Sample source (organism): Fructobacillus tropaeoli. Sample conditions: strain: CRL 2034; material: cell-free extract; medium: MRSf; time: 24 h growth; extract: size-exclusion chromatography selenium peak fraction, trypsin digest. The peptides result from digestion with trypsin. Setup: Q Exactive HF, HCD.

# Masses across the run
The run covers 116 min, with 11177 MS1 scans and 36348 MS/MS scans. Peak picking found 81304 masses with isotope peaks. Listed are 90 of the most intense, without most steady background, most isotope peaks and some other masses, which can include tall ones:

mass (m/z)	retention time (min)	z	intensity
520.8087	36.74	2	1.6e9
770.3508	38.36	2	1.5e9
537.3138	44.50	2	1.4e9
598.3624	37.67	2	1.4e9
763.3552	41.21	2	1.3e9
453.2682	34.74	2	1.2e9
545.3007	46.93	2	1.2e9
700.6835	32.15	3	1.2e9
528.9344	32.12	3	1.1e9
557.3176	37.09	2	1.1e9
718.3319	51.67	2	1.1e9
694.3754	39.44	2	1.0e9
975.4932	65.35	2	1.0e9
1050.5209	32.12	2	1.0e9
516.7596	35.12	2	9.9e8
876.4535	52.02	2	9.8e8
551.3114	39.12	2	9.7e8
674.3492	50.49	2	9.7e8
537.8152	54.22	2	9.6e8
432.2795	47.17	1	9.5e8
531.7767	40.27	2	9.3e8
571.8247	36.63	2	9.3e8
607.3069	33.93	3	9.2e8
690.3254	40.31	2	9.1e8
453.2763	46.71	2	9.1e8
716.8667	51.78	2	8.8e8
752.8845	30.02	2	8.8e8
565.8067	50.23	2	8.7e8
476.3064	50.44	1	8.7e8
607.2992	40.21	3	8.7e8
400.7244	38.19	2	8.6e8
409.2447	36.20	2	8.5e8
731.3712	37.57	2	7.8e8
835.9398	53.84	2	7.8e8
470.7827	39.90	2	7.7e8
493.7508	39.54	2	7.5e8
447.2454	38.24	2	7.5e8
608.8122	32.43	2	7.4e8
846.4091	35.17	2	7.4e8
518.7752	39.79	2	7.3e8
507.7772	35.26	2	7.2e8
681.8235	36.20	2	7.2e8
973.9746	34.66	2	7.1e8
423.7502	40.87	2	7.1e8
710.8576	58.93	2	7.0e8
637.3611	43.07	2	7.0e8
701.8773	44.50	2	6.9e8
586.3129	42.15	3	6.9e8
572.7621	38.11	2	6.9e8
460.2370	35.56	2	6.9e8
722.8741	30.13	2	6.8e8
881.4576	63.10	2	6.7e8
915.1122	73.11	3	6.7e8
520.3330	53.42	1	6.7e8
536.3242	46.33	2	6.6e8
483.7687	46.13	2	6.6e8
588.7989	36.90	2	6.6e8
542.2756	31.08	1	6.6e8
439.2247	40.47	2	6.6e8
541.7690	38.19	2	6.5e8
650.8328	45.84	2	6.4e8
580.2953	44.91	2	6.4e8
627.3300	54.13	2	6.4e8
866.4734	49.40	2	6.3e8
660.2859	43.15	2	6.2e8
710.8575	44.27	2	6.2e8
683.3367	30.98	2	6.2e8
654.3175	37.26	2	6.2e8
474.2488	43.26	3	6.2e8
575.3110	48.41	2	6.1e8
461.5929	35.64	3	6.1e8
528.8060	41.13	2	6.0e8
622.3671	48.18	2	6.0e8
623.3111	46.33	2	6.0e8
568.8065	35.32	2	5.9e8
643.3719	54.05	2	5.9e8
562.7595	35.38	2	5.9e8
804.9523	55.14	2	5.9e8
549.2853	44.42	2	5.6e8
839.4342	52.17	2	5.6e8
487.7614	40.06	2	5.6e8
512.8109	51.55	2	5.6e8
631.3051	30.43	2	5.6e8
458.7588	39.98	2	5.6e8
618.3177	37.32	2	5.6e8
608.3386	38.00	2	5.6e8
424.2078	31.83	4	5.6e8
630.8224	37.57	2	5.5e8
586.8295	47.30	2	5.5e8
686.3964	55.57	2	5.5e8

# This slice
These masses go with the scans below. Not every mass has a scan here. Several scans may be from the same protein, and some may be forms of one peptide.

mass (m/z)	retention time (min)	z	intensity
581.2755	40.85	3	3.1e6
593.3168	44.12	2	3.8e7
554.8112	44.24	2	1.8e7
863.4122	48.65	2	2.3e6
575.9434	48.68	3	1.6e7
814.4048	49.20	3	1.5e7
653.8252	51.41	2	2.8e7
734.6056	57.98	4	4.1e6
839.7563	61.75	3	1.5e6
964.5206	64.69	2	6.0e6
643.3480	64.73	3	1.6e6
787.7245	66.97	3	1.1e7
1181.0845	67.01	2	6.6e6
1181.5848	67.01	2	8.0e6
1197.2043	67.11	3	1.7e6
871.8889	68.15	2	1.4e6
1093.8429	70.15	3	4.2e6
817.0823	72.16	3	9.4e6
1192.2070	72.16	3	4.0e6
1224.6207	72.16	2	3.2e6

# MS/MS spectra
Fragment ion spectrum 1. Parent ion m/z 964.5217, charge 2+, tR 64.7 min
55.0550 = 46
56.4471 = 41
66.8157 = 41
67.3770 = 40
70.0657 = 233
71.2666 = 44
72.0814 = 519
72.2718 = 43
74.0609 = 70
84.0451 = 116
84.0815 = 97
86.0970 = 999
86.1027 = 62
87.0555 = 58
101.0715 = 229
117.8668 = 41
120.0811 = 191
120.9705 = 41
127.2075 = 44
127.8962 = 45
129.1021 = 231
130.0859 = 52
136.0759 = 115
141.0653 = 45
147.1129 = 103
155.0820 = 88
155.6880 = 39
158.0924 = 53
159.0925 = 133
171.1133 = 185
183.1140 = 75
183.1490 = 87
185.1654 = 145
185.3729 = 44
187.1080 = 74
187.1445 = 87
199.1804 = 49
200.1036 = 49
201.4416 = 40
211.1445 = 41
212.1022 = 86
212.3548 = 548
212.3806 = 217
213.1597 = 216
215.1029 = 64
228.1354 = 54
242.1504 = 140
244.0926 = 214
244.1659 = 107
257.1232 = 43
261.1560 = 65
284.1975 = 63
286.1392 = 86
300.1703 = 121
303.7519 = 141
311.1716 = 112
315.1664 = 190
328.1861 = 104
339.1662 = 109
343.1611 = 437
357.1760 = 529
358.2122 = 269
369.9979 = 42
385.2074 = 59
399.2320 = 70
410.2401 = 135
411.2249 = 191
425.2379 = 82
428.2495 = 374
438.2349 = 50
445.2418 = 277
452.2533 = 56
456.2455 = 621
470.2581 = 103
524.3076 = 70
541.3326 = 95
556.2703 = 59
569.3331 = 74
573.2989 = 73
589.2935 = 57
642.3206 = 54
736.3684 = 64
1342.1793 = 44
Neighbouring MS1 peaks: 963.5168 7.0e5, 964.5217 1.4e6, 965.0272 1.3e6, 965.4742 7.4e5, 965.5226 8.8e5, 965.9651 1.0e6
Peak labels: 147.11 = y1 | 261.16 = y2 | 358.21 = y3 | 445.24 = y4 | 573.30 = y5 | 736.37 = y6 | 171.11 = b2 | 242.15 = b3 | 357.18 = b4 | 456.25 = b5 | 569.33 = b6 | 129.10 = y1-18 | 130.09 = y1-17 | 556.27 = y5-17 | 339.17 = b4-18 | 438.23 = b5-18 | 428.25 = a5 | 541.33 = a6 | 183.15 = int. PI-28 | 185.17 = int. VI-28 | 187.11 = int. DV-28 | 211.14 = int. PI | 212.10 = int. NP | 213.16 = int. VI | 215.10 = int. DV | 228.14 = int. LN | 244.09 = int. GAD | 286.14 = int. ADV | 300.17 = int. IW | 328.19 = int. DVI | 343.16 = int. GADV | 70.07 = Imm-P | 72.08 = Imm-V | 84.05 = Imm-Q-17 | 84.08 = Imm-K-17 | 86.10 = Imm-L/I | 87.06 = Imm-N | 101.07 = Imm-Q | 136.08 = Imm-Y | 159.09 = Imm-W
Top candidate: LGADVIWLNPIYQSPNK (prob. 99%)
Protein: Glycosidase/amylase (Phosphorylase) (AmyA) (R53137_KAKDMLNK_00062, A0ABM9MM77)

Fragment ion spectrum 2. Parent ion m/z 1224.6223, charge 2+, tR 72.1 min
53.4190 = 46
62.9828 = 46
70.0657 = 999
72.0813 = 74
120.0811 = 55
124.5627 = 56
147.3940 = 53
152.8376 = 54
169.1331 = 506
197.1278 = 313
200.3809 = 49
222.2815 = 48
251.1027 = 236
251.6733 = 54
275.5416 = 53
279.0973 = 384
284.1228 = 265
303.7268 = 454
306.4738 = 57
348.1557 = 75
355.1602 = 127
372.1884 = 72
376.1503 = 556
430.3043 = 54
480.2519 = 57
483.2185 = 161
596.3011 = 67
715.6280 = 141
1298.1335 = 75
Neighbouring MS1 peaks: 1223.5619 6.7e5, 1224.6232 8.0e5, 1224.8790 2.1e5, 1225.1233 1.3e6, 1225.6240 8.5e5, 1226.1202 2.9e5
Peak labels: 430.30 = y4 | 279.10 = b2 | 376.15 = b3 | 251.10 = a2 | 348.16 = a3 | 169.13 = int. PV-28 | 197.13 = int. PV | 284.12 = int. PAD | 355.16 = int. PADA | 483.22 = int. PADAQ | 596.30 = int. PADAQL | 70.07 = Imm-P | 72.08 = Imm-V
Top candidate: DYPVPADAQLLISNYQDDLGLK (prob. 60%)
Protein: Glycosidase/amylase (Phosphorylase) (AmyA) (R53137_KAKDMLNK_00062, A0ABM9MM77), if the peptide is right

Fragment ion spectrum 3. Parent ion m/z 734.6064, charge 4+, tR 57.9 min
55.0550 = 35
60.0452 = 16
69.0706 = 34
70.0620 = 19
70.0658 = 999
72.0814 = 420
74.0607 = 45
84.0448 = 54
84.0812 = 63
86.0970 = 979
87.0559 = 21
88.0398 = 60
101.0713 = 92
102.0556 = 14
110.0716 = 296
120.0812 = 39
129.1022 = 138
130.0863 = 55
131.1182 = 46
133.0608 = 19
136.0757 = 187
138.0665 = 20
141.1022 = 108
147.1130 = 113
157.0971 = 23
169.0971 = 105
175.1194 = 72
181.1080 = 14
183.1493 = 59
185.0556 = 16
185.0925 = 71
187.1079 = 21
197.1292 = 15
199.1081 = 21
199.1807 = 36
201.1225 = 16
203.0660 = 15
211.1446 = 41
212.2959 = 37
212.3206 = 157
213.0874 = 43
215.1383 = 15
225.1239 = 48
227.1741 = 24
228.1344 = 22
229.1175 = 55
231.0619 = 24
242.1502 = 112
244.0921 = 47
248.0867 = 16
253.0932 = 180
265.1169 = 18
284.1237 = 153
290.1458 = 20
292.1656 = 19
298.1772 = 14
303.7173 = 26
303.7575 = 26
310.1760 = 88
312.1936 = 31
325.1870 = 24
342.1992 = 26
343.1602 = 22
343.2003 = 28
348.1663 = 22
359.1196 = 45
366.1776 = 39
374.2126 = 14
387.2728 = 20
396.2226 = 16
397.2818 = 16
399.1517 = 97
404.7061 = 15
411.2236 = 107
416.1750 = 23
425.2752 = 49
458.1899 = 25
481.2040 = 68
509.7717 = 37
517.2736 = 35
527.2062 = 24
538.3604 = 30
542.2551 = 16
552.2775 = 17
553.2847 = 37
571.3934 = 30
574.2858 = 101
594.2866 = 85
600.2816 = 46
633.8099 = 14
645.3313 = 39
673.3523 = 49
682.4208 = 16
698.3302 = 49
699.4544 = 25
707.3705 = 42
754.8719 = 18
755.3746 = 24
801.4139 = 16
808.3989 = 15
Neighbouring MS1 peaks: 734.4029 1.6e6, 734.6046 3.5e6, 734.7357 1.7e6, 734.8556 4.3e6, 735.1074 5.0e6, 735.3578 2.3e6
Peak labels: 147.11 = y1 | 74.06 = y1^2 | 310.18 = y2 | 411.22 = y3 | 574.29 = y4 | 673.35 = y5 | 801.41 = y6 | 600.28 = y10^2 | 253.09 = b2 | 366.18 = b3 | 481.20 = b4 | 594.29 = b5 | 707.37 = b6 | 552.28 = b10^2 | 633.81 = b11^2 | 698.33 = b12^2 | 754.87 = b13^2 | 129.10 = y1-18 | 130.09 = y1-17 | 292.17 = y2-18 | 348.17 = b3-18 | 141.10 = int. PA-28 | 169.10 = int. PA | 185.09 = int. DP-28 | 197.13 = int. IT-18 | 199.18 = int. LI-28 | 201.12 = int. DL-28 | 203.07 = int. DD-28 | 213.09 = int. DP | 215.14 = int. IT | 227.17 = int. LI | 228.13 = int. QV | 229.12 = int. DL | 231.06 = int. DD | 244.09 = int. DQ | 265.12 = int. YT | 284.12 = int. DPA | 342.20 = int. LDL | 343.16 = int. DQV | 359.12 = int. DDQ | 399.15 = int. DPAD | 458.19 = int. DDQV | 527.21 = int. PADDQ | 70.07 = Imm-P | 72.08 = Imm-V | 84.04 = Imm-E-18 | 84.08 = Imm-K-17 | 86.10 = Imm-L/I | 88.04 = Imm-D | 101.07 = Imm-Q | 102.06 = Imm-E | 110.07 = Imm-H | 136.08 = Imm-Y | 755.37 = b13^2+i
Top candidate: HDLDLITTGHYELIDPADDQVYTYK (prob. 99%)
Protein: Glycosidase/amylase (Phosphorylase) (AmyA) (R53137_KAKDMLNK_00062, A0ABM9MM77)
Another precursor seems to contribute: IQTANEIQALLVR, charge 2, m/z 734.93; its peaks: 175.12 = y1 | 242.15 = b2 | 343.20 = b3 | 387.27 = y3 | 571.39 = y5 | 699.45 = y6

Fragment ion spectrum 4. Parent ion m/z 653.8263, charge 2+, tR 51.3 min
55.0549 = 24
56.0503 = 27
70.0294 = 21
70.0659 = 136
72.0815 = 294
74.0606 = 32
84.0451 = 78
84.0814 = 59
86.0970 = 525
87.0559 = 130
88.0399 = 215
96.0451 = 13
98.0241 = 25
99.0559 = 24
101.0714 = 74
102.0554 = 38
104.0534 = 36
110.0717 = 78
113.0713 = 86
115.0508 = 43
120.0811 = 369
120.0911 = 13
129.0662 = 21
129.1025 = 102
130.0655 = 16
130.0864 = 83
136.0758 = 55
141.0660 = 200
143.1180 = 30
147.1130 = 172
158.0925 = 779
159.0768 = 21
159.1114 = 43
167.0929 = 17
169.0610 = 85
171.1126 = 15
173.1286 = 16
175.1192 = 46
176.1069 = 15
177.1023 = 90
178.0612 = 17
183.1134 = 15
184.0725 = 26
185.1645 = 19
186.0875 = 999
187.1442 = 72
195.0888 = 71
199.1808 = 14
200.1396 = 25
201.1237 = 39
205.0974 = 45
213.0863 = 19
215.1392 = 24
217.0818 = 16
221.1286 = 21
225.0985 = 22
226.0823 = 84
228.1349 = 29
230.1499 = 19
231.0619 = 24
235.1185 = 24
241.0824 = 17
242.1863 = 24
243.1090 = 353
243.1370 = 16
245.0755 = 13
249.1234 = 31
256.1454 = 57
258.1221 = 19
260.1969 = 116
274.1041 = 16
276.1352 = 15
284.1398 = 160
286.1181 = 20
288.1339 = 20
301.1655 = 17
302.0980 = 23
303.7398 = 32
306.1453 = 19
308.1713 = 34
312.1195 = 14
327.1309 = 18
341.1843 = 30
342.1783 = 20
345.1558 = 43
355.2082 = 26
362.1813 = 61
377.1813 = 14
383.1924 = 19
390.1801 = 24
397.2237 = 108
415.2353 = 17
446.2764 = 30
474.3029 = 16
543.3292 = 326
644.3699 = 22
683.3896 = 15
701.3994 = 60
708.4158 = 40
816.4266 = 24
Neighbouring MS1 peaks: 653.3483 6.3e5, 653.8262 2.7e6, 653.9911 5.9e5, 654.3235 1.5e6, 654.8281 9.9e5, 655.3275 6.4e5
Peak labels: 147.11 = y1 | 260.20 = y2 | 446.28 = y3 | 543.33 = y4 | 701.40 = y6 | 816.43 = y7 | 186.09 = b2 | 243.11 = b3 | 390.18 = b4 | 129.10 = y1-18 | 130.09 = y1-17 | 242.19 = y2-18 | 683.39 = y6-18 | 169.06 = b2-17 | 225.10 = b3-18 | 226.08 = b3-17 | 87.06 = a1 | 158.09 = a2 | 362.18 = a4 | 101.07 = int. AG-28 | 129.07 = int. AG | 141.07 = int. GT-18 | 159.08 = int. GT | 177.10 = int. GF-28 | 205.10 = int. GF | 217.08 = int. TD | 221.13 = int. FT-28 | 249.12 = int. FT | 256.15 = int. PW-28 | 274.10 = int. TDG | 276.14 = int. AGF | 284.14 = int. PW | 288.13 = int. GFT-18 | 306.15 = int. GFT | 377.18 = int. AGFT | 397.22 = int. PWL | 70.07 = Imm-P | 74.06 = Imm-T | 84.08 = Imm-K-17 | 86.10 = Imm-L/I | 88.04 = Imm-D | 120.08 = Imm-F
Top candidate: NAGFTDGTPWLK (prob. 99%)
Protein: Glycosidase/amylase (Phosphorylase) (AmyA) (R53137_KAKDMLNK_00062, A0ABM9MM77)

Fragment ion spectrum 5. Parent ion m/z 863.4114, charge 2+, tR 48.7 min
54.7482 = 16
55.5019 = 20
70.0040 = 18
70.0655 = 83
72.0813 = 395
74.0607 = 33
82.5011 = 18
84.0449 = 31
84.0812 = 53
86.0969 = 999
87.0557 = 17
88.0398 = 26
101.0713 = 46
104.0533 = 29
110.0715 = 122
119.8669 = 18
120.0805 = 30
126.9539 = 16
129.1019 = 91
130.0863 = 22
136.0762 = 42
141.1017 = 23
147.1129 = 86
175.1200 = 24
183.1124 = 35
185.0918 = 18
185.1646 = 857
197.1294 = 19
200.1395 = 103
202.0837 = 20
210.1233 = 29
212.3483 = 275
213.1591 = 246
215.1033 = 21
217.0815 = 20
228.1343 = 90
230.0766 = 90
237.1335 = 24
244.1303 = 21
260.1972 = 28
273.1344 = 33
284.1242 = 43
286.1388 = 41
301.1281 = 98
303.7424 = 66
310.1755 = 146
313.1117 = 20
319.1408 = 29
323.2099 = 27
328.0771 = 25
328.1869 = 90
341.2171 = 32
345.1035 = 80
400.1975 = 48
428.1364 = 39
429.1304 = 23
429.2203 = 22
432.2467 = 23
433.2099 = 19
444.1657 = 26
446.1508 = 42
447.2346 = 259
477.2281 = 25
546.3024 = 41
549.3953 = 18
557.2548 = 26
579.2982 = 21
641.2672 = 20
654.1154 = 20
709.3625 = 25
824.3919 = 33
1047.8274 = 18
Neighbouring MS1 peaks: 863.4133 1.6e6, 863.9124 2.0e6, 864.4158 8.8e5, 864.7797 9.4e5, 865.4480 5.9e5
Peak labels: 147.11 = y1 | 310.18 = y2 | 447.23 = y3 | 546.30 = y4 | 709.36 = y5 | 824.39 = y6 | 213.16 = b2 | 328.19 = b3 | 557.25 = b5 | 129.10 = y1-18 | 130.09 = y1-17 | 429.22 = y3-18 | 185.16 = a2 | 202.08 = int. DN-28 | 215.10 = int. VD | 217.08 = int. DT | 230.08 = int. DN | 237.13 = int. VH | 273.13 = int. HY-28 | 301.13 = int. HY | 345.10 = int. DND | 400.20 = int. YVH | 446.15 = int. DNDT | 72.08 = Imm-V | 74.06 = Imm-T | 84.08 = Imm-K-17 | 86.10 = Imm-L/I | 87.06 = Imm-N | 88.04 = Imm-D | 104.05 = Imm-M | 110.07 = Imm-H | 136.08 = Imm-Y
Top candidate: LVDNDTMLDYVHYK (prob. 99%)
Protein: Glycosidase/amylase (Phosphorylase) (AmyA) (R53137_KAKDMLNK_00062, A0ABM9MM77)

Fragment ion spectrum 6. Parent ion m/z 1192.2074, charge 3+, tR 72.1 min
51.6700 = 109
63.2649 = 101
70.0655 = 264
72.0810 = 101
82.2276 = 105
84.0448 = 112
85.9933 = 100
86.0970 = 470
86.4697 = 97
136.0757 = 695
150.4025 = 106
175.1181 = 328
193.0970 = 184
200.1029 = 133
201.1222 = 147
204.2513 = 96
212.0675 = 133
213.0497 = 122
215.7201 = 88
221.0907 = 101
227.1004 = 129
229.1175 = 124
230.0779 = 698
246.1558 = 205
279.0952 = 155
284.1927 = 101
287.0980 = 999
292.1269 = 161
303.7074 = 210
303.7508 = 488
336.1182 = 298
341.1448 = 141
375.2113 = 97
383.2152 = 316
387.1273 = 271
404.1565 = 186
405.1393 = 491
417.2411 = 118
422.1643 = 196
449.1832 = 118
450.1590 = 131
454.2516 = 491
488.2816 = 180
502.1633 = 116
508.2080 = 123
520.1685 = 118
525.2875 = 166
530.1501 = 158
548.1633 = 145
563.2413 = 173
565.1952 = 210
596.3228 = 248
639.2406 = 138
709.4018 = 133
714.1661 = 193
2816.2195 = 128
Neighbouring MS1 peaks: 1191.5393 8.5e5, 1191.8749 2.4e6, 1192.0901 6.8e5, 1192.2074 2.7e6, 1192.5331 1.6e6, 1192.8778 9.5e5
Peak labels: 175.12 = y1 | 246.16 = y2 | 383.22 = y3 | 454.25 = y4 | 525.29 = y5 | 596.32 = y6 | 709.40 = y7 | 230.08 = b2 | 287.10 = b3 | 450.16 = b4 | 565.20 = b5 | 212.07 = b2-18 | 213.05 = b2-17 | 548.16 = b5-17 | 422.16 = a4 | 193.10 = int. GY-28 | 200.10 = int. QA | 201.12 = int. IS | 221.09 = int. GY | 227.10 = int. PE | 229.12 = int. DI | 279.10 = int. YD | 292.13 = int. YQ | 336.12 = int. GYD | 341.14 = int. NPE | 70.07 = Imm-P | 84.04 = Imm-E-18 | 86.10 = Imm-L/I | 136.08 = Imm-Y
Top candidate: DNGYDISDYQAINPEFGTMQDFDDLLAAAHAR as its M+1 isotope (prob. 85%)
Protein: Glycosidase/amylase (Phosphorylase) (AmyA) (R53137_KAKDMLNK_00062, A0ABM9MM77)

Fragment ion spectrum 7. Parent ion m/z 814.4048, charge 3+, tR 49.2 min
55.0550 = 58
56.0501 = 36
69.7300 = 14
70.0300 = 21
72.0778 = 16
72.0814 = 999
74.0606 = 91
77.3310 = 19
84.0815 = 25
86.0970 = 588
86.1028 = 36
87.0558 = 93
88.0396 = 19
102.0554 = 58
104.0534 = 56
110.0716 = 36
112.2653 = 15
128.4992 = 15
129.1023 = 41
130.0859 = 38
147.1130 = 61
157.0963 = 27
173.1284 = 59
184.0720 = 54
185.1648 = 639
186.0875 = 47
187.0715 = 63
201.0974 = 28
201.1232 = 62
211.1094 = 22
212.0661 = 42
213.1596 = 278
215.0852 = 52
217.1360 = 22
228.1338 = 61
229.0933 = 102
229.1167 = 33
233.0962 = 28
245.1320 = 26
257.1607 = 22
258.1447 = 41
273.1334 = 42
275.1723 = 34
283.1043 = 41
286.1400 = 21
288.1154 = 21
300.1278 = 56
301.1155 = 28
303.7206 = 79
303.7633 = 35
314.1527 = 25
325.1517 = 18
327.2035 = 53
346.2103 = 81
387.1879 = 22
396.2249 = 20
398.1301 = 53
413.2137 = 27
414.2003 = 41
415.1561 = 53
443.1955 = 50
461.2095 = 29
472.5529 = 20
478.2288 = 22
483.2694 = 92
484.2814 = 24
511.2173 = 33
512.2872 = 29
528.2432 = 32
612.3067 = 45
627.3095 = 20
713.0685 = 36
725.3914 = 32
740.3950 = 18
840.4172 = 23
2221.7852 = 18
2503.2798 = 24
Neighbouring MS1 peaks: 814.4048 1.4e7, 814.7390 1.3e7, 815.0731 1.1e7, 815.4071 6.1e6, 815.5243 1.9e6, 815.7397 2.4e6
Peak labels: 147.11 = y1 | 74.06 = y1^2 | 275.17 = y2 | 346.21 = y3 | 483.27 = y4 | 612.31 = y5 | 725.39 = y6 | 840.42 = y7 | 213.16 = b2 | 327.20 = b3 | 512.29 = b5 | 627.31 = b6 | 740.40 = b7 | 129.10 = y1-18 | 130.09 = y1-17 | 257.16 = y2-18 | 258.14 = y2-17 | 185.16 = a2 | 157.10 = int. VG | 173.13 = int. TV-28 | 186.09 = int. NA | 187.07 = int. AD | 201.10 = int. NN-28 | 201.12 = int. TV | 215.09 = int. MT-18 | 217.14 = int. LM-28 | 228.13 = int. LN | 229.09 = int. NN | 229.12 = int. DL | 233.10 = int. MT | 245.13 = int. LM | 286.14 = int. VGE | 301.12 = int. NAD | 387.19 = int. TVGE | 413.21 = int. LNNA | 414.20 = int. NADL | 415.16 = int. NNAD | 461.21 = int. DLMT | 72.08 = Imm-V | 84.08 = Imm-K-17 | 86.10 = Imm-L/I | 87.06 = Imm-N | 88.04 = Imm-D | 102.06 = Imm-E | 104.05 = Imm-M | 110.07 = Imm-H
Top candidate: VLNNADLMTVGETSGVDIEHAQK (prob. 99%)
Protein: Glycosidase/amylase (Phosphorylase) (AmyA) (R53137_KAKDMLNK_00062, A0ABM9MM77)

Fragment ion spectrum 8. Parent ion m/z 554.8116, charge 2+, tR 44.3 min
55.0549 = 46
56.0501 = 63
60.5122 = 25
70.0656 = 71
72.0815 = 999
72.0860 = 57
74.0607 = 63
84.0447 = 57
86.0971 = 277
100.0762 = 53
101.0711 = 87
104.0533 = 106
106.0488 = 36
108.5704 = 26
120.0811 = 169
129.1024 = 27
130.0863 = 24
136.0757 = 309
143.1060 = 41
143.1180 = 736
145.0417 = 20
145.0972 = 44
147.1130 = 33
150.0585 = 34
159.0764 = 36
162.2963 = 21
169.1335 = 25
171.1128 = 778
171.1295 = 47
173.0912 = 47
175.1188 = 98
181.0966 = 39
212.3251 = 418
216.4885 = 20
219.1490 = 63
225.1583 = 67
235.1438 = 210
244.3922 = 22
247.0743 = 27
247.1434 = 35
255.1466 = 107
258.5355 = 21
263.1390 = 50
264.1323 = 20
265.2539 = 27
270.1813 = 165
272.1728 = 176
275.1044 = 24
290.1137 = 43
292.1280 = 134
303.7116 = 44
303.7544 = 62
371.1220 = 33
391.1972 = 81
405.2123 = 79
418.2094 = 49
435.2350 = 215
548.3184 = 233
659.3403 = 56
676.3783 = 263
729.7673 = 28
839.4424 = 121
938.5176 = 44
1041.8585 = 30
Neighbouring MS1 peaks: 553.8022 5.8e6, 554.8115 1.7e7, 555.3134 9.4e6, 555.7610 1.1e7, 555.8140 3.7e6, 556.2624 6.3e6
Peak labels: 175.12 = y1 | 272.17 = y2 | 435.24 = y3 | 548.32 = y4 | 676.38 = y5 | 839.44 = y6 | 938.52 = y7 | 171.11 = b2 | 270.18 = b3 | 255.15 = y2-17 | 418.21 = y3-17 | 143.12 = a2 | 235.14 = int. VY-28 | 263.14 = int. VY | 264.13 = int. YQ-28 | 292.13 = int. YQ | 391.20 = int. VYQ | 405.21 = int. YQI | 70.07 = Imm-P | 72.08 = Imm-V | 84.04 = Imm-Q-17 | 86.10 = Imm-L/I | 101.07 = Imm-Q | 136.08 = Imm-Y
Top candidate: AVVYQIYPR (prob. 99%)
Protein: Glycosidase/amylase (Phosphorylase) (AmyA) (R53137_KAKDMLNK_00062, A0ABM9MM77)

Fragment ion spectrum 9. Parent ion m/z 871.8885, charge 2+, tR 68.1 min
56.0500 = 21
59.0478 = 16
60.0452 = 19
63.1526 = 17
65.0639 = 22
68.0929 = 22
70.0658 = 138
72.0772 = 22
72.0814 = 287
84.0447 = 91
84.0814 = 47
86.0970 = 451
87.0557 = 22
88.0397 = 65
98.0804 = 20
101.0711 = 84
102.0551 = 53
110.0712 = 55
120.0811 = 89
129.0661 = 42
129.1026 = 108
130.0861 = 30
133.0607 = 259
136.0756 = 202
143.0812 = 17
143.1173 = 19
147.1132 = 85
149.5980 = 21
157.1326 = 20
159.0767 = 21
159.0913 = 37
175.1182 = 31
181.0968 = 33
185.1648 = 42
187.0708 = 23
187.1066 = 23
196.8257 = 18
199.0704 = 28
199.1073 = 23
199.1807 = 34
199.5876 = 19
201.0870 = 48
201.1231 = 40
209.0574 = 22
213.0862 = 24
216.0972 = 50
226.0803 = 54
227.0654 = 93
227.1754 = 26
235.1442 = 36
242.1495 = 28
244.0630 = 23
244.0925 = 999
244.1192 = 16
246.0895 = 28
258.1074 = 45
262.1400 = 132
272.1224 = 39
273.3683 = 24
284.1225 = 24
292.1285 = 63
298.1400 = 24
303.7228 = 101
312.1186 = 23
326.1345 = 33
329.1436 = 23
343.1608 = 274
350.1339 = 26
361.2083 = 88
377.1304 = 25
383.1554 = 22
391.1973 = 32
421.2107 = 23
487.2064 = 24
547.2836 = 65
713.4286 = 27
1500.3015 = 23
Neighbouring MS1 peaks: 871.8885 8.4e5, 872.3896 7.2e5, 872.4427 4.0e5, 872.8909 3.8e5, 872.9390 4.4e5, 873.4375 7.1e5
Peak labels: 147.11 = y1 | 262.14 = y2 | 361.21 = y3 | 547.28 = y4 | 244.09 = b2 | 343.16 = b3 | 129.10 = y1-18 | 130.09 = y1-17 | 226.08 = b2-18 | 227.07 = b2-17 | 326.13 = b3-17 | 88.04 = a1 | 216.10 = a2 | 246.09 = int. MN | 292.13 = int. YQ | 377.13 = int. MMN | 391.20 = int. QVY | 487.21 = int. NWW | 72.08 = Imm-V | 84.04 = Imm-Q-17 | 84.08 = Imm-K-17 | 87.06 = Imm-N | 101.07 = Imm-Q | 136.08 = Imm-Y | 159.09 = Imm-W
Top candidate: DQVYQMMNWWVDK (prob. 99%)
Protein: Glycosidase/amylase (Phosphorylase) (AmyA) (R53137_KAKDMLNK_00062, A0ABM9MM77)

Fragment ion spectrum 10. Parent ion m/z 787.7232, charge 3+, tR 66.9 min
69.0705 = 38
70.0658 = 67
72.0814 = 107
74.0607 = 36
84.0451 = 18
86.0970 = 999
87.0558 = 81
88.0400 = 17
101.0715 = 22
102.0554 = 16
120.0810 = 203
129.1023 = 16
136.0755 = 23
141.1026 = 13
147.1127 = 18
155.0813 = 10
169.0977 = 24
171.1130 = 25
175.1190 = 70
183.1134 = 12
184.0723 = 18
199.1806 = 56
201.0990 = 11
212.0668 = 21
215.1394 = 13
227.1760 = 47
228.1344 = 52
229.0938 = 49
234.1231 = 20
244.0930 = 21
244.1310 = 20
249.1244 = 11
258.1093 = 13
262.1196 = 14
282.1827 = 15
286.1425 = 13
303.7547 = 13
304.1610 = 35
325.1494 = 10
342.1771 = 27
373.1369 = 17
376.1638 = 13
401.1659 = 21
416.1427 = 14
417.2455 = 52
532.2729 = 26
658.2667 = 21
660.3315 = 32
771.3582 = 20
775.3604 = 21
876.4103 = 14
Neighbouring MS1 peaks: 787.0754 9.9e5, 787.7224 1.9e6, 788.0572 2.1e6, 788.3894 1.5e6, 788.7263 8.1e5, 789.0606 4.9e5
Peak labels: 175.12 = y1 | 304.16 = y2 | 417.25 = y3 | 532.27 = y4 | 660.33 = y5 | 775.36 = y6 | 876.41 = y7 | 171.11 = b2 | 286.14 = b3 | 401.17 = b4 | 658.27 = b6 | 771.36 = b7 | 199.18 = int. LL-28 | 201.10 = int. NN-28 | 227.18 = int. LL | 228.13 = int. IN | 229.09 = int. NN | 234.12 = int. NF-28 | 244.09 = int. DQ | 249.12 = int. FT | 258.11 = int. QE | 262.12 = int. NF | 342.18 = int. INN | 373.14 = int. DQE | 376.16 = int. NNF | 416.14 = int. GDDQ | 74.06 = Imm-T | 84.05 = Imm-E-18 | 86.10 = Imm-L/I | 87.06 = Imm-N | 88.04 = Imm-D | 101.07 = Imm-Q | 102.06 = Imm-E | 120.08 = Imm-F
Top candidate: IGDDQELLIINNFTDQDLER (prob. 99%)
Protein: Glycosidase/amylase (Phosphorylase) (AmyA) (R53137_KAKDMLNK_00062, A0ABM9MM77)

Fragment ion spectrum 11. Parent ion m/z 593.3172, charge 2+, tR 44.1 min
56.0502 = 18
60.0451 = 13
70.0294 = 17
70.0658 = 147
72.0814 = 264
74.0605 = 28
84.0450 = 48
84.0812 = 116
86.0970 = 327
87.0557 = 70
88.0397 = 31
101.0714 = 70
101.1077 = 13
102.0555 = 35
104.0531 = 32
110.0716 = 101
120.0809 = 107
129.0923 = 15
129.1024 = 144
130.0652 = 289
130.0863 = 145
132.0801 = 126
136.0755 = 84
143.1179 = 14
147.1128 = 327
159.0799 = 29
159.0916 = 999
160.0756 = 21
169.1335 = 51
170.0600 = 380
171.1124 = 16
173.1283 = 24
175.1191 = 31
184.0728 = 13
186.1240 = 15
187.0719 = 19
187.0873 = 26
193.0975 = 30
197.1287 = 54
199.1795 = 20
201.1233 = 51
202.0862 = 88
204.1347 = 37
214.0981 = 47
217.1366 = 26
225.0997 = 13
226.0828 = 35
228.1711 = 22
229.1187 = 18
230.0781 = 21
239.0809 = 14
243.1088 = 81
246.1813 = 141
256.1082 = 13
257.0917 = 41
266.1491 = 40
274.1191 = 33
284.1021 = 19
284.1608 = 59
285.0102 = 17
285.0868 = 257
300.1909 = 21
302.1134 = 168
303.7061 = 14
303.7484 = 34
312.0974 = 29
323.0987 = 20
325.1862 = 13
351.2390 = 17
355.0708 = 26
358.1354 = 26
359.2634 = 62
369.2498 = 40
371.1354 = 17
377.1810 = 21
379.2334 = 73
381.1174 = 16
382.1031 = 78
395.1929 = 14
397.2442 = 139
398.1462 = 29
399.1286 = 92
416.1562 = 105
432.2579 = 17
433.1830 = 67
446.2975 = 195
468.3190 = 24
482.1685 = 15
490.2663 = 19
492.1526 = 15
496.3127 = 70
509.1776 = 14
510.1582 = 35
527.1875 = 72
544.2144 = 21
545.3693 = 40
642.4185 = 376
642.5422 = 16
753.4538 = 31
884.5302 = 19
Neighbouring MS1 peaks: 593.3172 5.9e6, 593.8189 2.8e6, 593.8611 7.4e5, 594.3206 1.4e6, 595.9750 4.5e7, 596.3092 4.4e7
Peak labels: 147.11 = y1 | 246.18 = y2 | 359.26 = y3 | 446.30 = y4 | 545.37 = y5 | 642.42 = y6 | 302.11 = b2 | 416.16 = b3 | 544.21 = b4 | 129.10 = y1-18 | 130.09 = y1-17 | 228.17 = y2-18 | 753.45 = y7-17 | 284.10 = b2-18 | 398.15 = b3-18 | 399.13 = b3-17 | 527.19 = b4-17 | 274.12 = a2 | 169.13 = int. PV-28 | 173.13 = int. SL-28 | 197.13 = int. PV | 201.12 = int. SL | 230.08 = int. DN | 243.11 = int. NQ | 266.15 = int. PVS-18 | 284.16 = int. PVS | 300.19 = int. VSL | 325.19 = int. QPV | 358.14 = int. DNQ | 397.24 = int. PVSL | 496.31 = int. PVSLV | 60.05 = Imm-S | 70.07 = Imm-P | 72.08 = Imm-V | 84.05 = Imm-Q-17 | 84.08 = Imm-K-17 | 86.10 = Imm-L/I | 87.06 = Imm-N | 88.04 = Imm-D | 101.07 = Imm-Q | 101.11 = Imm-K | 159.09 = Imm-W
Top candidate: WDNQPVSLVK (prob. 99%)
Protein: Glycosidase/amylase (Phosphorylase) (AmyA) (R53137_KAKDMLNK_00062, A0ABM9MM77)

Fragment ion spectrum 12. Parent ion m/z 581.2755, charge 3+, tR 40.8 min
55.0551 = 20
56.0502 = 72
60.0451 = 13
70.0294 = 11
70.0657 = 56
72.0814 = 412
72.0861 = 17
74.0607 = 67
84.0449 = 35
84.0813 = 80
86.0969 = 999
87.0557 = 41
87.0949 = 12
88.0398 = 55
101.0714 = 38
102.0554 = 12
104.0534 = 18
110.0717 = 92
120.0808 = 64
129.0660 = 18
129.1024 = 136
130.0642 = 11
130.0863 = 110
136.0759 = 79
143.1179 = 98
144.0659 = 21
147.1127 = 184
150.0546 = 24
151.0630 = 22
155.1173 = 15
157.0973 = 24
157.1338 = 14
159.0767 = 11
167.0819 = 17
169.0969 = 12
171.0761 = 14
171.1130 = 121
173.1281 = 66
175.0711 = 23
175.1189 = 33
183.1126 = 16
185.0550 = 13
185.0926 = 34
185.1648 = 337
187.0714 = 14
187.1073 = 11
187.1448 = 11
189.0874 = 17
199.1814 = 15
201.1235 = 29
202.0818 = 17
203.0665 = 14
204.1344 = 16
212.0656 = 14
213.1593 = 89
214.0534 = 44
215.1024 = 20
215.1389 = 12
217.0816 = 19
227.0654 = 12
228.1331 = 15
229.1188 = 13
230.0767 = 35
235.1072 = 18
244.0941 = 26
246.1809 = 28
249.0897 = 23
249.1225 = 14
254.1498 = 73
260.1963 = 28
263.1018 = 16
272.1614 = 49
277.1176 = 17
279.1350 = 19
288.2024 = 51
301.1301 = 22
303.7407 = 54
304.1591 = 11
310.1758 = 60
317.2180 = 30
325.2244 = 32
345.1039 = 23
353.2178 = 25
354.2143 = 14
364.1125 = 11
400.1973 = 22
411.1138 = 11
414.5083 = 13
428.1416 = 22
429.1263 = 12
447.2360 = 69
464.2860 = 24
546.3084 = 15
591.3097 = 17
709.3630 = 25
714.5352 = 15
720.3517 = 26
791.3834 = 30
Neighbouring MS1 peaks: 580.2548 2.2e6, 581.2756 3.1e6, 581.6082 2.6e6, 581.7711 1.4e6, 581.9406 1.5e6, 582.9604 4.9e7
Relative to scan 5, the neutral mass is about 16.00 Da heavier. The peaks in common include that scan's b2, y1, y2, y3, y4 and y5.
Peak labels: 147.11 = y1 | 74.06 = y1^2 | 310.18 = y2 | 447.24 = y3 | 546.31 = y4 | 709.36 = y5 | 213.16 = b2 | 129.10 = y1-18 | 130.09 = y1-17 | 185.16 = a2 | 187.11 = int. VD-28 | 189.09 = int. DT-28 | 201.12 = int. LD-28 | 202.08 = int. DN-28 | 215.10 = int. VD | 217.08 = int. DT | 229.12 = int. LD | 230.08 = int. DN | 249.09 = int. TM(+15.99) | 301.13 = int. HY | 345.10 = int. DND | 400.20 = int. YVH | 72.08 = Imm-V | 84.08 = Imm-K-17 | 86.10 = Imm-L/I | 87.06 = Imm-N | 88.04 = Imm-D | 104.05 = Imm-M | 110.07 = Imm-H | 136.08 = Imm-Y
Top candidate: LVDNDTM(+15.99)LDYVHYK (prob. 90%)
Protein: Glycosidase/amylase (Phosphorylase) (AmyA) (R53137_KAKDMLNK_00062, A0ABM9MM77)

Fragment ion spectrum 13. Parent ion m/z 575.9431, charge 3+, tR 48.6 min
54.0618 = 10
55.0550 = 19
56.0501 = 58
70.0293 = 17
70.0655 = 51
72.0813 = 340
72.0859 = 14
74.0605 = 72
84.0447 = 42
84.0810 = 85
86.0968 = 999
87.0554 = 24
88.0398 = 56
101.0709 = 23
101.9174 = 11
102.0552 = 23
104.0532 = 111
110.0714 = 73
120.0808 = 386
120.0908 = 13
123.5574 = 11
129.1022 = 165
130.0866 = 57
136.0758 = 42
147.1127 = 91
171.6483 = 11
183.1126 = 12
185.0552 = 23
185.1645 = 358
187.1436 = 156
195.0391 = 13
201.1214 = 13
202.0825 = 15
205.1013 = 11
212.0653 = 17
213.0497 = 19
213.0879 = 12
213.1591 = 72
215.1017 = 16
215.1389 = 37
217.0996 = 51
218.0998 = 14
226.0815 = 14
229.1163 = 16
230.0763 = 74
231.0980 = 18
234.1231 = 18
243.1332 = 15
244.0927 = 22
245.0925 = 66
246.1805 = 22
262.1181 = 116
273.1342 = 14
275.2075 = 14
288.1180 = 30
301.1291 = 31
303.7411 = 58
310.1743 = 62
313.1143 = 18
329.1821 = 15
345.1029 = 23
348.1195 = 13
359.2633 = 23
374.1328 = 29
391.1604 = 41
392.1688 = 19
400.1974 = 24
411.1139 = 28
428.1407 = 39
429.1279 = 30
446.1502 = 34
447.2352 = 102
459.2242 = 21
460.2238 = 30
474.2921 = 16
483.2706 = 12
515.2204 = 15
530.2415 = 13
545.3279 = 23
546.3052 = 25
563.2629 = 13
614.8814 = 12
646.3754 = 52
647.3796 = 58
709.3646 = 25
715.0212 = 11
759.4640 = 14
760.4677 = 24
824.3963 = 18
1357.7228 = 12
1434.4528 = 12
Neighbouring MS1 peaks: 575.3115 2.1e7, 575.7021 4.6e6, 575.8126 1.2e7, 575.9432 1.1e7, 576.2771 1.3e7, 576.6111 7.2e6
The same neutral mass as scan 5, in a different charge state and at about the same time. The peaks in common include scan 5's b2, y1, y2, y3, y4, y5 and y6.
Peak labels: 147.11 = y1 | 74.06 = y1^2 | 310.17 = y2 | 447.24 = y3 | 546.31 = y4 | 709.36 = y5 | 824.40 = y6 | 213.16 = b2 | 129.10 = y1-18 | 130.09 = y1-17 | 185.16 = a2 | 201.12 = int. LD-28 | 202.08 = int. DN-28 | 215.10 = int. VD | 229.12 = int. LD | 230.08 = int. DN | 273.13 = int. HY-28 | 301.13 = int. HY | 345.10 = int. DND | 348.12 = int. DTM | 400.20 = int. YVH | 446.15 = int. DNDT | 563.26 = int. YVHY | 72.08 = Imm-V | 84.08 = Imm-K-17 | 86.10 = Imm-L/I | 87.06 = Imm-N | 88.04 = Imm-D | 104.05 = Imm-M | 110.07 = Imm-H | 136.08 = Imm-Y
Top candidate: LVDNDTMLDYVHYK (prob. 99%)
Protein: Glycosidase/amylase (Phosphorylase) (AmyA) (R53137_KAKDMLNK_00062, A0ABM9MM77)

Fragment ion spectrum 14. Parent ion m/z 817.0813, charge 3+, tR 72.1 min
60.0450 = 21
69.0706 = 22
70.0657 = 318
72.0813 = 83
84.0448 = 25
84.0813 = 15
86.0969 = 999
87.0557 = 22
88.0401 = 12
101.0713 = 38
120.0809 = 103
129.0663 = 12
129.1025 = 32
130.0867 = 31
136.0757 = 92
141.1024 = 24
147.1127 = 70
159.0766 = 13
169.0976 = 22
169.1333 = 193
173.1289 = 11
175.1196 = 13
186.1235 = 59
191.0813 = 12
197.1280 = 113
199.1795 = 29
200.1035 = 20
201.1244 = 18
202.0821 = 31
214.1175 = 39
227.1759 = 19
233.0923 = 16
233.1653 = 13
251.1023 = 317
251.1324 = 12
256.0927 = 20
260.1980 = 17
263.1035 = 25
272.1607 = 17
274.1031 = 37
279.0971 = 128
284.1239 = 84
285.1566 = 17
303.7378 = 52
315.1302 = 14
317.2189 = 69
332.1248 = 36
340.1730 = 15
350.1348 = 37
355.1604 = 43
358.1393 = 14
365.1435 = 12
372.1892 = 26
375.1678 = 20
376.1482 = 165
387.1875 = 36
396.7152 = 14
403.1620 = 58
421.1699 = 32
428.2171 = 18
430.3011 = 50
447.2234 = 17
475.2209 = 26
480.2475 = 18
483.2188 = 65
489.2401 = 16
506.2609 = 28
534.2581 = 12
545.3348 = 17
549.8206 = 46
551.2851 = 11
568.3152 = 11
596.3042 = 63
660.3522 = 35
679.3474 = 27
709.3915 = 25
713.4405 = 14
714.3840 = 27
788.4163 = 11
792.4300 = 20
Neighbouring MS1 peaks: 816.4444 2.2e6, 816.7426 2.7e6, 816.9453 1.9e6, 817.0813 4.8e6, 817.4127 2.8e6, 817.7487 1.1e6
Peak labels: 147.11 = y1 | 260.20 = y2 | 317.22 = y3 | 430.30 = y4 | 545.33 = y5 | 660.35 = y6 | 788.42 = y7 | 279.10 = b2 | 376.15 = b3 | 475.22 = b4 | 129.10 = y1-18 | 130.09 = y1-17 | 358.14 = b3-18 | 88.04 = a1 | 251.10 = a2 | 447.22 = a4 | 141.10 = int. PA-28 | 169.10 = int. PA | 169.13 = int. PV-28 | 173.13 = int. IS-28 | 197.13 = int. PV | 199.18 = int. LL-28 | 200.10 = int. AQ | 201.12 = int. IS | 202.08 = int. SN | 227.18 = int. LL | 284.12 = int. PAD | 315.13 = int. DAQ | 355.16 = int. PADA | 365.14 = int. SNY | 428.22 = int. DAQL | 480.25 = int. PVPAD | 483.22 = int. PADAQ | 551.29 = int. PVPADA | 596.30 = int. PADAQL | 60.05 = Imm-S | 70.07 = Imm-P | 72.08 = Imm-V | 84.04 = Imm-Q-17 | 84.08 = Imm-K-17 | 86.10 = Imm-L/I | 87.06 = Imm-N | 101.07 = Imm-Q | 136.08 = Imm-Y
Top candidate: DYPVPADAQLLISNYQDDLGLK as its M+1 isotope (prob. 85%)
Protein: Glycosidase/amylase (Phosphorylase) (AmyA) (R53137_KAKDMLNK_00062, A0ABM9MM77)

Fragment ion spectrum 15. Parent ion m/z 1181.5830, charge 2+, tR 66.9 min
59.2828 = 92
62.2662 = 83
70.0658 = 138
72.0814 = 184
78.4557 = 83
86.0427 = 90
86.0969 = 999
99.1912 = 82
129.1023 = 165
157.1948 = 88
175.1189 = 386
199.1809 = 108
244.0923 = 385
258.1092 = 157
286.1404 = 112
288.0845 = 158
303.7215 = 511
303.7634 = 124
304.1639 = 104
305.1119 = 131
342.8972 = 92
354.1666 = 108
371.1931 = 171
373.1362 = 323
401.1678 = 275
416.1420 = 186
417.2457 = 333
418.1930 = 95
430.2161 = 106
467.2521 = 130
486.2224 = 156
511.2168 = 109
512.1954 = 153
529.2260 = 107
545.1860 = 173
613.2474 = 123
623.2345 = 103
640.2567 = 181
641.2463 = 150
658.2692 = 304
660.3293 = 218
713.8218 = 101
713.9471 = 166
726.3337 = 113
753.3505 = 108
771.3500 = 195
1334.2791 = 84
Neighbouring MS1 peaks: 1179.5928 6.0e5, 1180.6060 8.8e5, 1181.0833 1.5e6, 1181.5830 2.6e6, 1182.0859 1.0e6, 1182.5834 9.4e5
Peak labels: 175.12 = y1 | 304.16 = y2 | 417.25 = y3 | 660.33 = y5 | 286.14 = b3 | 401.17 = b4 | 529.23 = b5 | 658.27 = b6 | 771.35 = b7 | 511.22 = b5-18 | 512.20 = b5-17 | 640.26 = b6-18 | 641.25 = b6-17 | 244.09 = int. DQ | 258.11 = int. QE | 288.08 = int. GDD | 371.19 = int. QEL | 373.14 = int. DQE | 416.14 = int. GDDQ | 486.22 = int. DQEL | 86.10 = Imm-L/I
Top candidate: IGDDQELLIINNFTDQDLER as its M+1 isotope (prob. 90%)
Protein: Glycosidase/amylase (Phosphorylase) (AmyA) (R53137_KAKDMLNK_00062, A0ABM9MM77)

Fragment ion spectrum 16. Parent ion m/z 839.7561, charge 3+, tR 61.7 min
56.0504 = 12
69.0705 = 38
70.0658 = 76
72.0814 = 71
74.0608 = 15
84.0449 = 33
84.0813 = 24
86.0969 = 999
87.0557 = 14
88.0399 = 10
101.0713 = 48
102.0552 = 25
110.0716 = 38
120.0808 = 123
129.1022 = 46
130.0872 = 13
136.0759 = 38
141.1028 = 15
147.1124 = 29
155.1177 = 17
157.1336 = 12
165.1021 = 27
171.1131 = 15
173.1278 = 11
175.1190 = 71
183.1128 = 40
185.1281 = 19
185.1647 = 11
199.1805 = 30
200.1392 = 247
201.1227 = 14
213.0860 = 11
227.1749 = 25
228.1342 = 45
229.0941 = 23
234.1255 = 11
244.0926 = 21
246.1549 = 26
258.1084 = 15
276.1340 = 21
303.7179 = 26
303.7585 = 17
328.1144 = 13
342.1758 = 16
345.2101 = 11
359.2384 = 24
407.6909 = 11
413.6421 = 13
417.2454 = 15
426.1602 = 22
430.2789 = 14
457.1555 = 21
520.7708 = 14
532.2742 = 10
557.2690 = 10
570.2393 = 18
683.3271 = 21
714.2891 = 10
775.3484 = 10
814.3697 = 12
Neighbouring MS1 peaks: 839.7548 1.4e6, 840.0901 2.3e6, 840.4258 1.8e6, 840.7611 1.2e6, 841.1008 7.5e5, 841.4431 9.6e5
Compared with scan 10, this peptide measures about 156.10 Da heavier. Shared peaks include scan 10's y1, y3, y4 and y6. Shifted by that mass: that scan's b4 to 557.27 (b5 here), b6 to 814.37 (b7 here).
Peak labels: 175.12 = y1 | 417.25 = y3 | 532.27 = y4 | 775.35 = y6 | 557.27 = b5 | 814.37 = b7 | 407.69 = b7^2 | 520.77 = b9^2 | 171.11 = int. IG | 199.18 = int. LL-28 | 200.14 = int. IN-28 | 227.17 = int. LL | 228.13 = int. IN | 229.09 = int. NN | 244.09 = int. DQ | 258.11 = int. QE | 342.18 = int. INN | 74.06 = Imm-T | 84.04 = Imm-E-18 | 86.10 = Imm-L/I | 87.06 = Imm-N | 88.04 = Imm-D | 101.07 = Imm-Q | 102.06 = Imm-E | 120.08 = Imm-F
Top candidate: RIGDDQELLIINNFTDQDLER (prob. 60%)
Protein: Glycosidase/amylase (Phosphorylase) (AmyA) (R53137_KAKDMLNK_00062, A0ABM9MM77), if the peptide is right

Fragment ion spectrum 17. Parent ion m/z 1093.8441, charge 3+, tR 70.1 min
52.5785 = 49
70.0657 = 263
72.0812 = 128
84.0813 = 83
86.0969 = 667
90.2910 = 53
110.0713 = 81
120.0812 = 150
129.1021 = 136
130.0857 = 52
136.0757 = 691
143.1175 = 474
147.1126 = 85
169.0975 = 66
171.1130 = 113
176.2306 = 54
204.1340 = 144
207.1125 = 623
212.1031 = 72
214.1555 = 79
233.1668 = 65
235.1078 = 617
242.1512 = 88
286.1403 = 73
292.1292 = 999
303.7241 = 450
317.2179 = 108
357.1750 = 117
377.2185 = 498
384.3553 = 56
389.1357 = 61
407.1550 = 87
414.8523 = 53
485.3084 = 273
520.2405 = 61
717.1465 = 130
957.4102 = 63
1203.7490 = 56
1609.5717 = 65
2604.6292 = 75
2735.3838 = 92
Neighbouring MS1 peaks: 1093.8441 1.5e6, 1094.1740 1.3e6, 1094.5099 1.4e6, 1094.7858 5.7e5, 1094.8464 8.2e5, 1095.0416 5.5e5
Peak labels: 147.11 = y1 | 204.13 = y2 | 317.22 = y3 | 485.31 = y5 | 235.11 = b2 | 292.13 = b3 | 520.24 = b5 | 129.10 = y1-18 | 130.09 = y1-17 | 207.11 = a2 | 143.12 = int. GI-28 | 169.10 = int. PA | 171.11 = int. GI | 212.10 = int. NP | 242.15 = int. AGI | 286.14 = int. GID | 357.18 = int. ELN | 70.07 = Imm-P | 72.08 = Imm-V | 84.08 = Imm-K-17 | 86.10 = Imm-L/I | 110.07 = Imm-H | 120.08 = Imm-F | 136.08 = Imm-Y
Top candidate: YAGIDGSELNMVFQFEHMGLDDNPNPALGK (prob. 60%)
Protein: Glycosidase/amylase (Phosphorylase) (AmyA) (R53137_KAKDMLNK_00062, A0ABM9MM77), if the peptide is right

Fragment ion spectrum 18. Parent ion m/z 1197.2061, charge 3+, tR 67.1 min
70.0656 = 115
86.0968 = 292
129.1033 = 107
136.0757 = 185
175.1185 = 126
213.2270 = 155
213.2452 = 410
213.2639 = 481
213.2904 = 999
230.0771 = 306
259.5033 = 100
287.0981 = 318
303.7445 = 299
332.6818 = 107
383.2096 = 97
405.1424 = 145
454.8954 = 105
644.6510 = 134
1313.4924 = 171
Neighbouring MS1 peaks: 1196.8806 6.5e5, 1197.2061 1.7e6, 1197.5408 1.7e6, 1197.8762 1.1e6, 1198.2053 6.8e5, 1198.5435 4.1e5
Peak labels: 175.12 = y1 | 383.21 = y3 | 230.08 = b2 | 287.10 = b3 | 70.07 = Imm-P | 86.10 = Imm-L/I | 136.08 = Imm-Y
Top candidate: DNGYDISDYQAINPEFGTM(+15.99)QDFDDLLAAAHAR (prob. 30%)
Protein: Glycosidase/amylase (Phosphorylase) (AmyA) (R53137_KAKDMLNK_00062, A0ABM9MM77), if the peptide is right

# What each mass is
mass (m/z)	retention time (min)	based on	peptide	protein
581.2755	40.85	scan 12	LVDNDTM(+15.99)LDYVHYK	Glycosidase/amylase (Phosphorylase) (AmyA) (A0ABM9MM77)
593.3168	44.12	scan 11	WDNQPVSLVK	Glycosidase/amylase (Phosphorylase) (AmyA) (A0ABM9MM77)
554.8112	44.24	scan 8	AVVYQIYPR	Glycosidase/amylase (Phosphorylase) (AmyA) (A0ABM9MM77)
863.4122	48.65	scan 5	LVDNDTMLDYVHYK	Glycosidase/amylase (Phosphorylase) (AmyA) (A0ABM9MM77)
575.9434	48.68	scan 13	LVDNDTMLDYVHYK	Glycosidase/amylase (Phosphorylase) (AmyA) (A0ABM9MM77)
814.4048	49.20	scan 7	VLNNADLMTVGETSGVDIEHAQK	Glycosidase/amylase (Phosphorylase) (AmyA) (A0ABM9MM77)
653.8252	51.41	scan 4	NAGFTDGTPWLK	Glycosidase/amylase (Phosphorylase) (AmyA) (A0ABM9MM77)
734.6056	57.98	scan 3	HDLDLITTGHYELIDPADDQVYTYK	Glycosidase/amylase (Phosphorylase) (AmyA) (A0ABM9MM77)
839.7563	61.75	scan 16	RIGDDQELLIINNFTDQDLER (uncertain)	Glycosidase/amylase (Phosphorylase) (AmyA) (A0ABM9MM77), if the peptide is right
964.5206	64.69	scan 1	LGADVIWLNPIYQSPNK	Glycosidase/amylase (Phosphorylase) (AmyA) (A0ABM9MM77)
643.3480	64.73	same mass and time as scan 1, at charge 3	LGADVIWLNPIYQSPNK	Glycosidase/amylase (Phosphorylase) (AmyA) (A0ABM9MM77)
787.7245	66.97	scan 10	IGDDQELLIINNFTDQDLER	Glycosidase/amylase (Phosphorylase) (AmyA) (A0ABM9MM77)
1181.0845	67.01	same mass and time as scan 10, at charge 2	IGDDQELLIINNFTDQDLER	Glycosidase/amylase (Phosphorylase) (AmyA) (A0ABM9MM77)
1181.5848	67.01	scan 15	IGDDQELLIINNFTDQDLER as its M+1 isotope	Glycosidase/amylase (Phosphorylase) (AmyA) (A0ABM9MM77)
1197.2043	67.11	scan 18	DNGYDISDYQAINPEFGTM(+15.99)QDFDDLLAAAHAR (only a guess)	Glycosidase/amylase (Phosphorylase) (AmyA) (A0ABM9MM77), if the peptide is right
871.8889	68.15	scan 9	DQVYQMMNWWVDK	Glycosidase/amylase (Phosphorylase) (AmyA) (A0ABM9MM77)
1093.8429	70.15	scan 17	YAGIDGSELNMVFQFEHMGLDDNPNPALGK (uncertain)	Glycosidase/amylase (Phosphorylase) (AmyA) (A0ABM9MM77), if the peptide is right
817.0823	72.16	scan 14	DYPVPADAQLLISNYQDDLGLK as its M+1 isotope	Glycosidase/amylase (Phosphorylase) (AmyA) (A0ABM9MM77)
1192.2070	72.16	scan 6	DNGYDISDYQAINPEFGTMQDFDDLLAAAHAR as its M+1 isotope	Glycosidase/amylase (Phosphorylase) (AmyA) (A0ABM9MM77)
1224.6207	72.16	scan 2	DYPVPADAQLLISNYQDDLGLK (uncertain)	Glycosidase/amylase (Phosphorylase) (AmyA) (A0ABM9MM77), if the peptide is right

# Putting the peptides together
- Scans 1, 3, 4, 5, 6, 7, 8, 9, 10, 11, 12, 13, 14 and 15: 11 peptides of Glycosidase/amylase (Phosphorylase) (AmyA) (R53137_KAKDMLNK_00062, A0ABM9MM77). These scans cover residues 12-20, 46-94, 182-194, 248-270, 301-310, 409-422, 438-449, 481-505 and 507-548 of its 561 residues. Scans 2, 16, 17 and 18 may belong here too.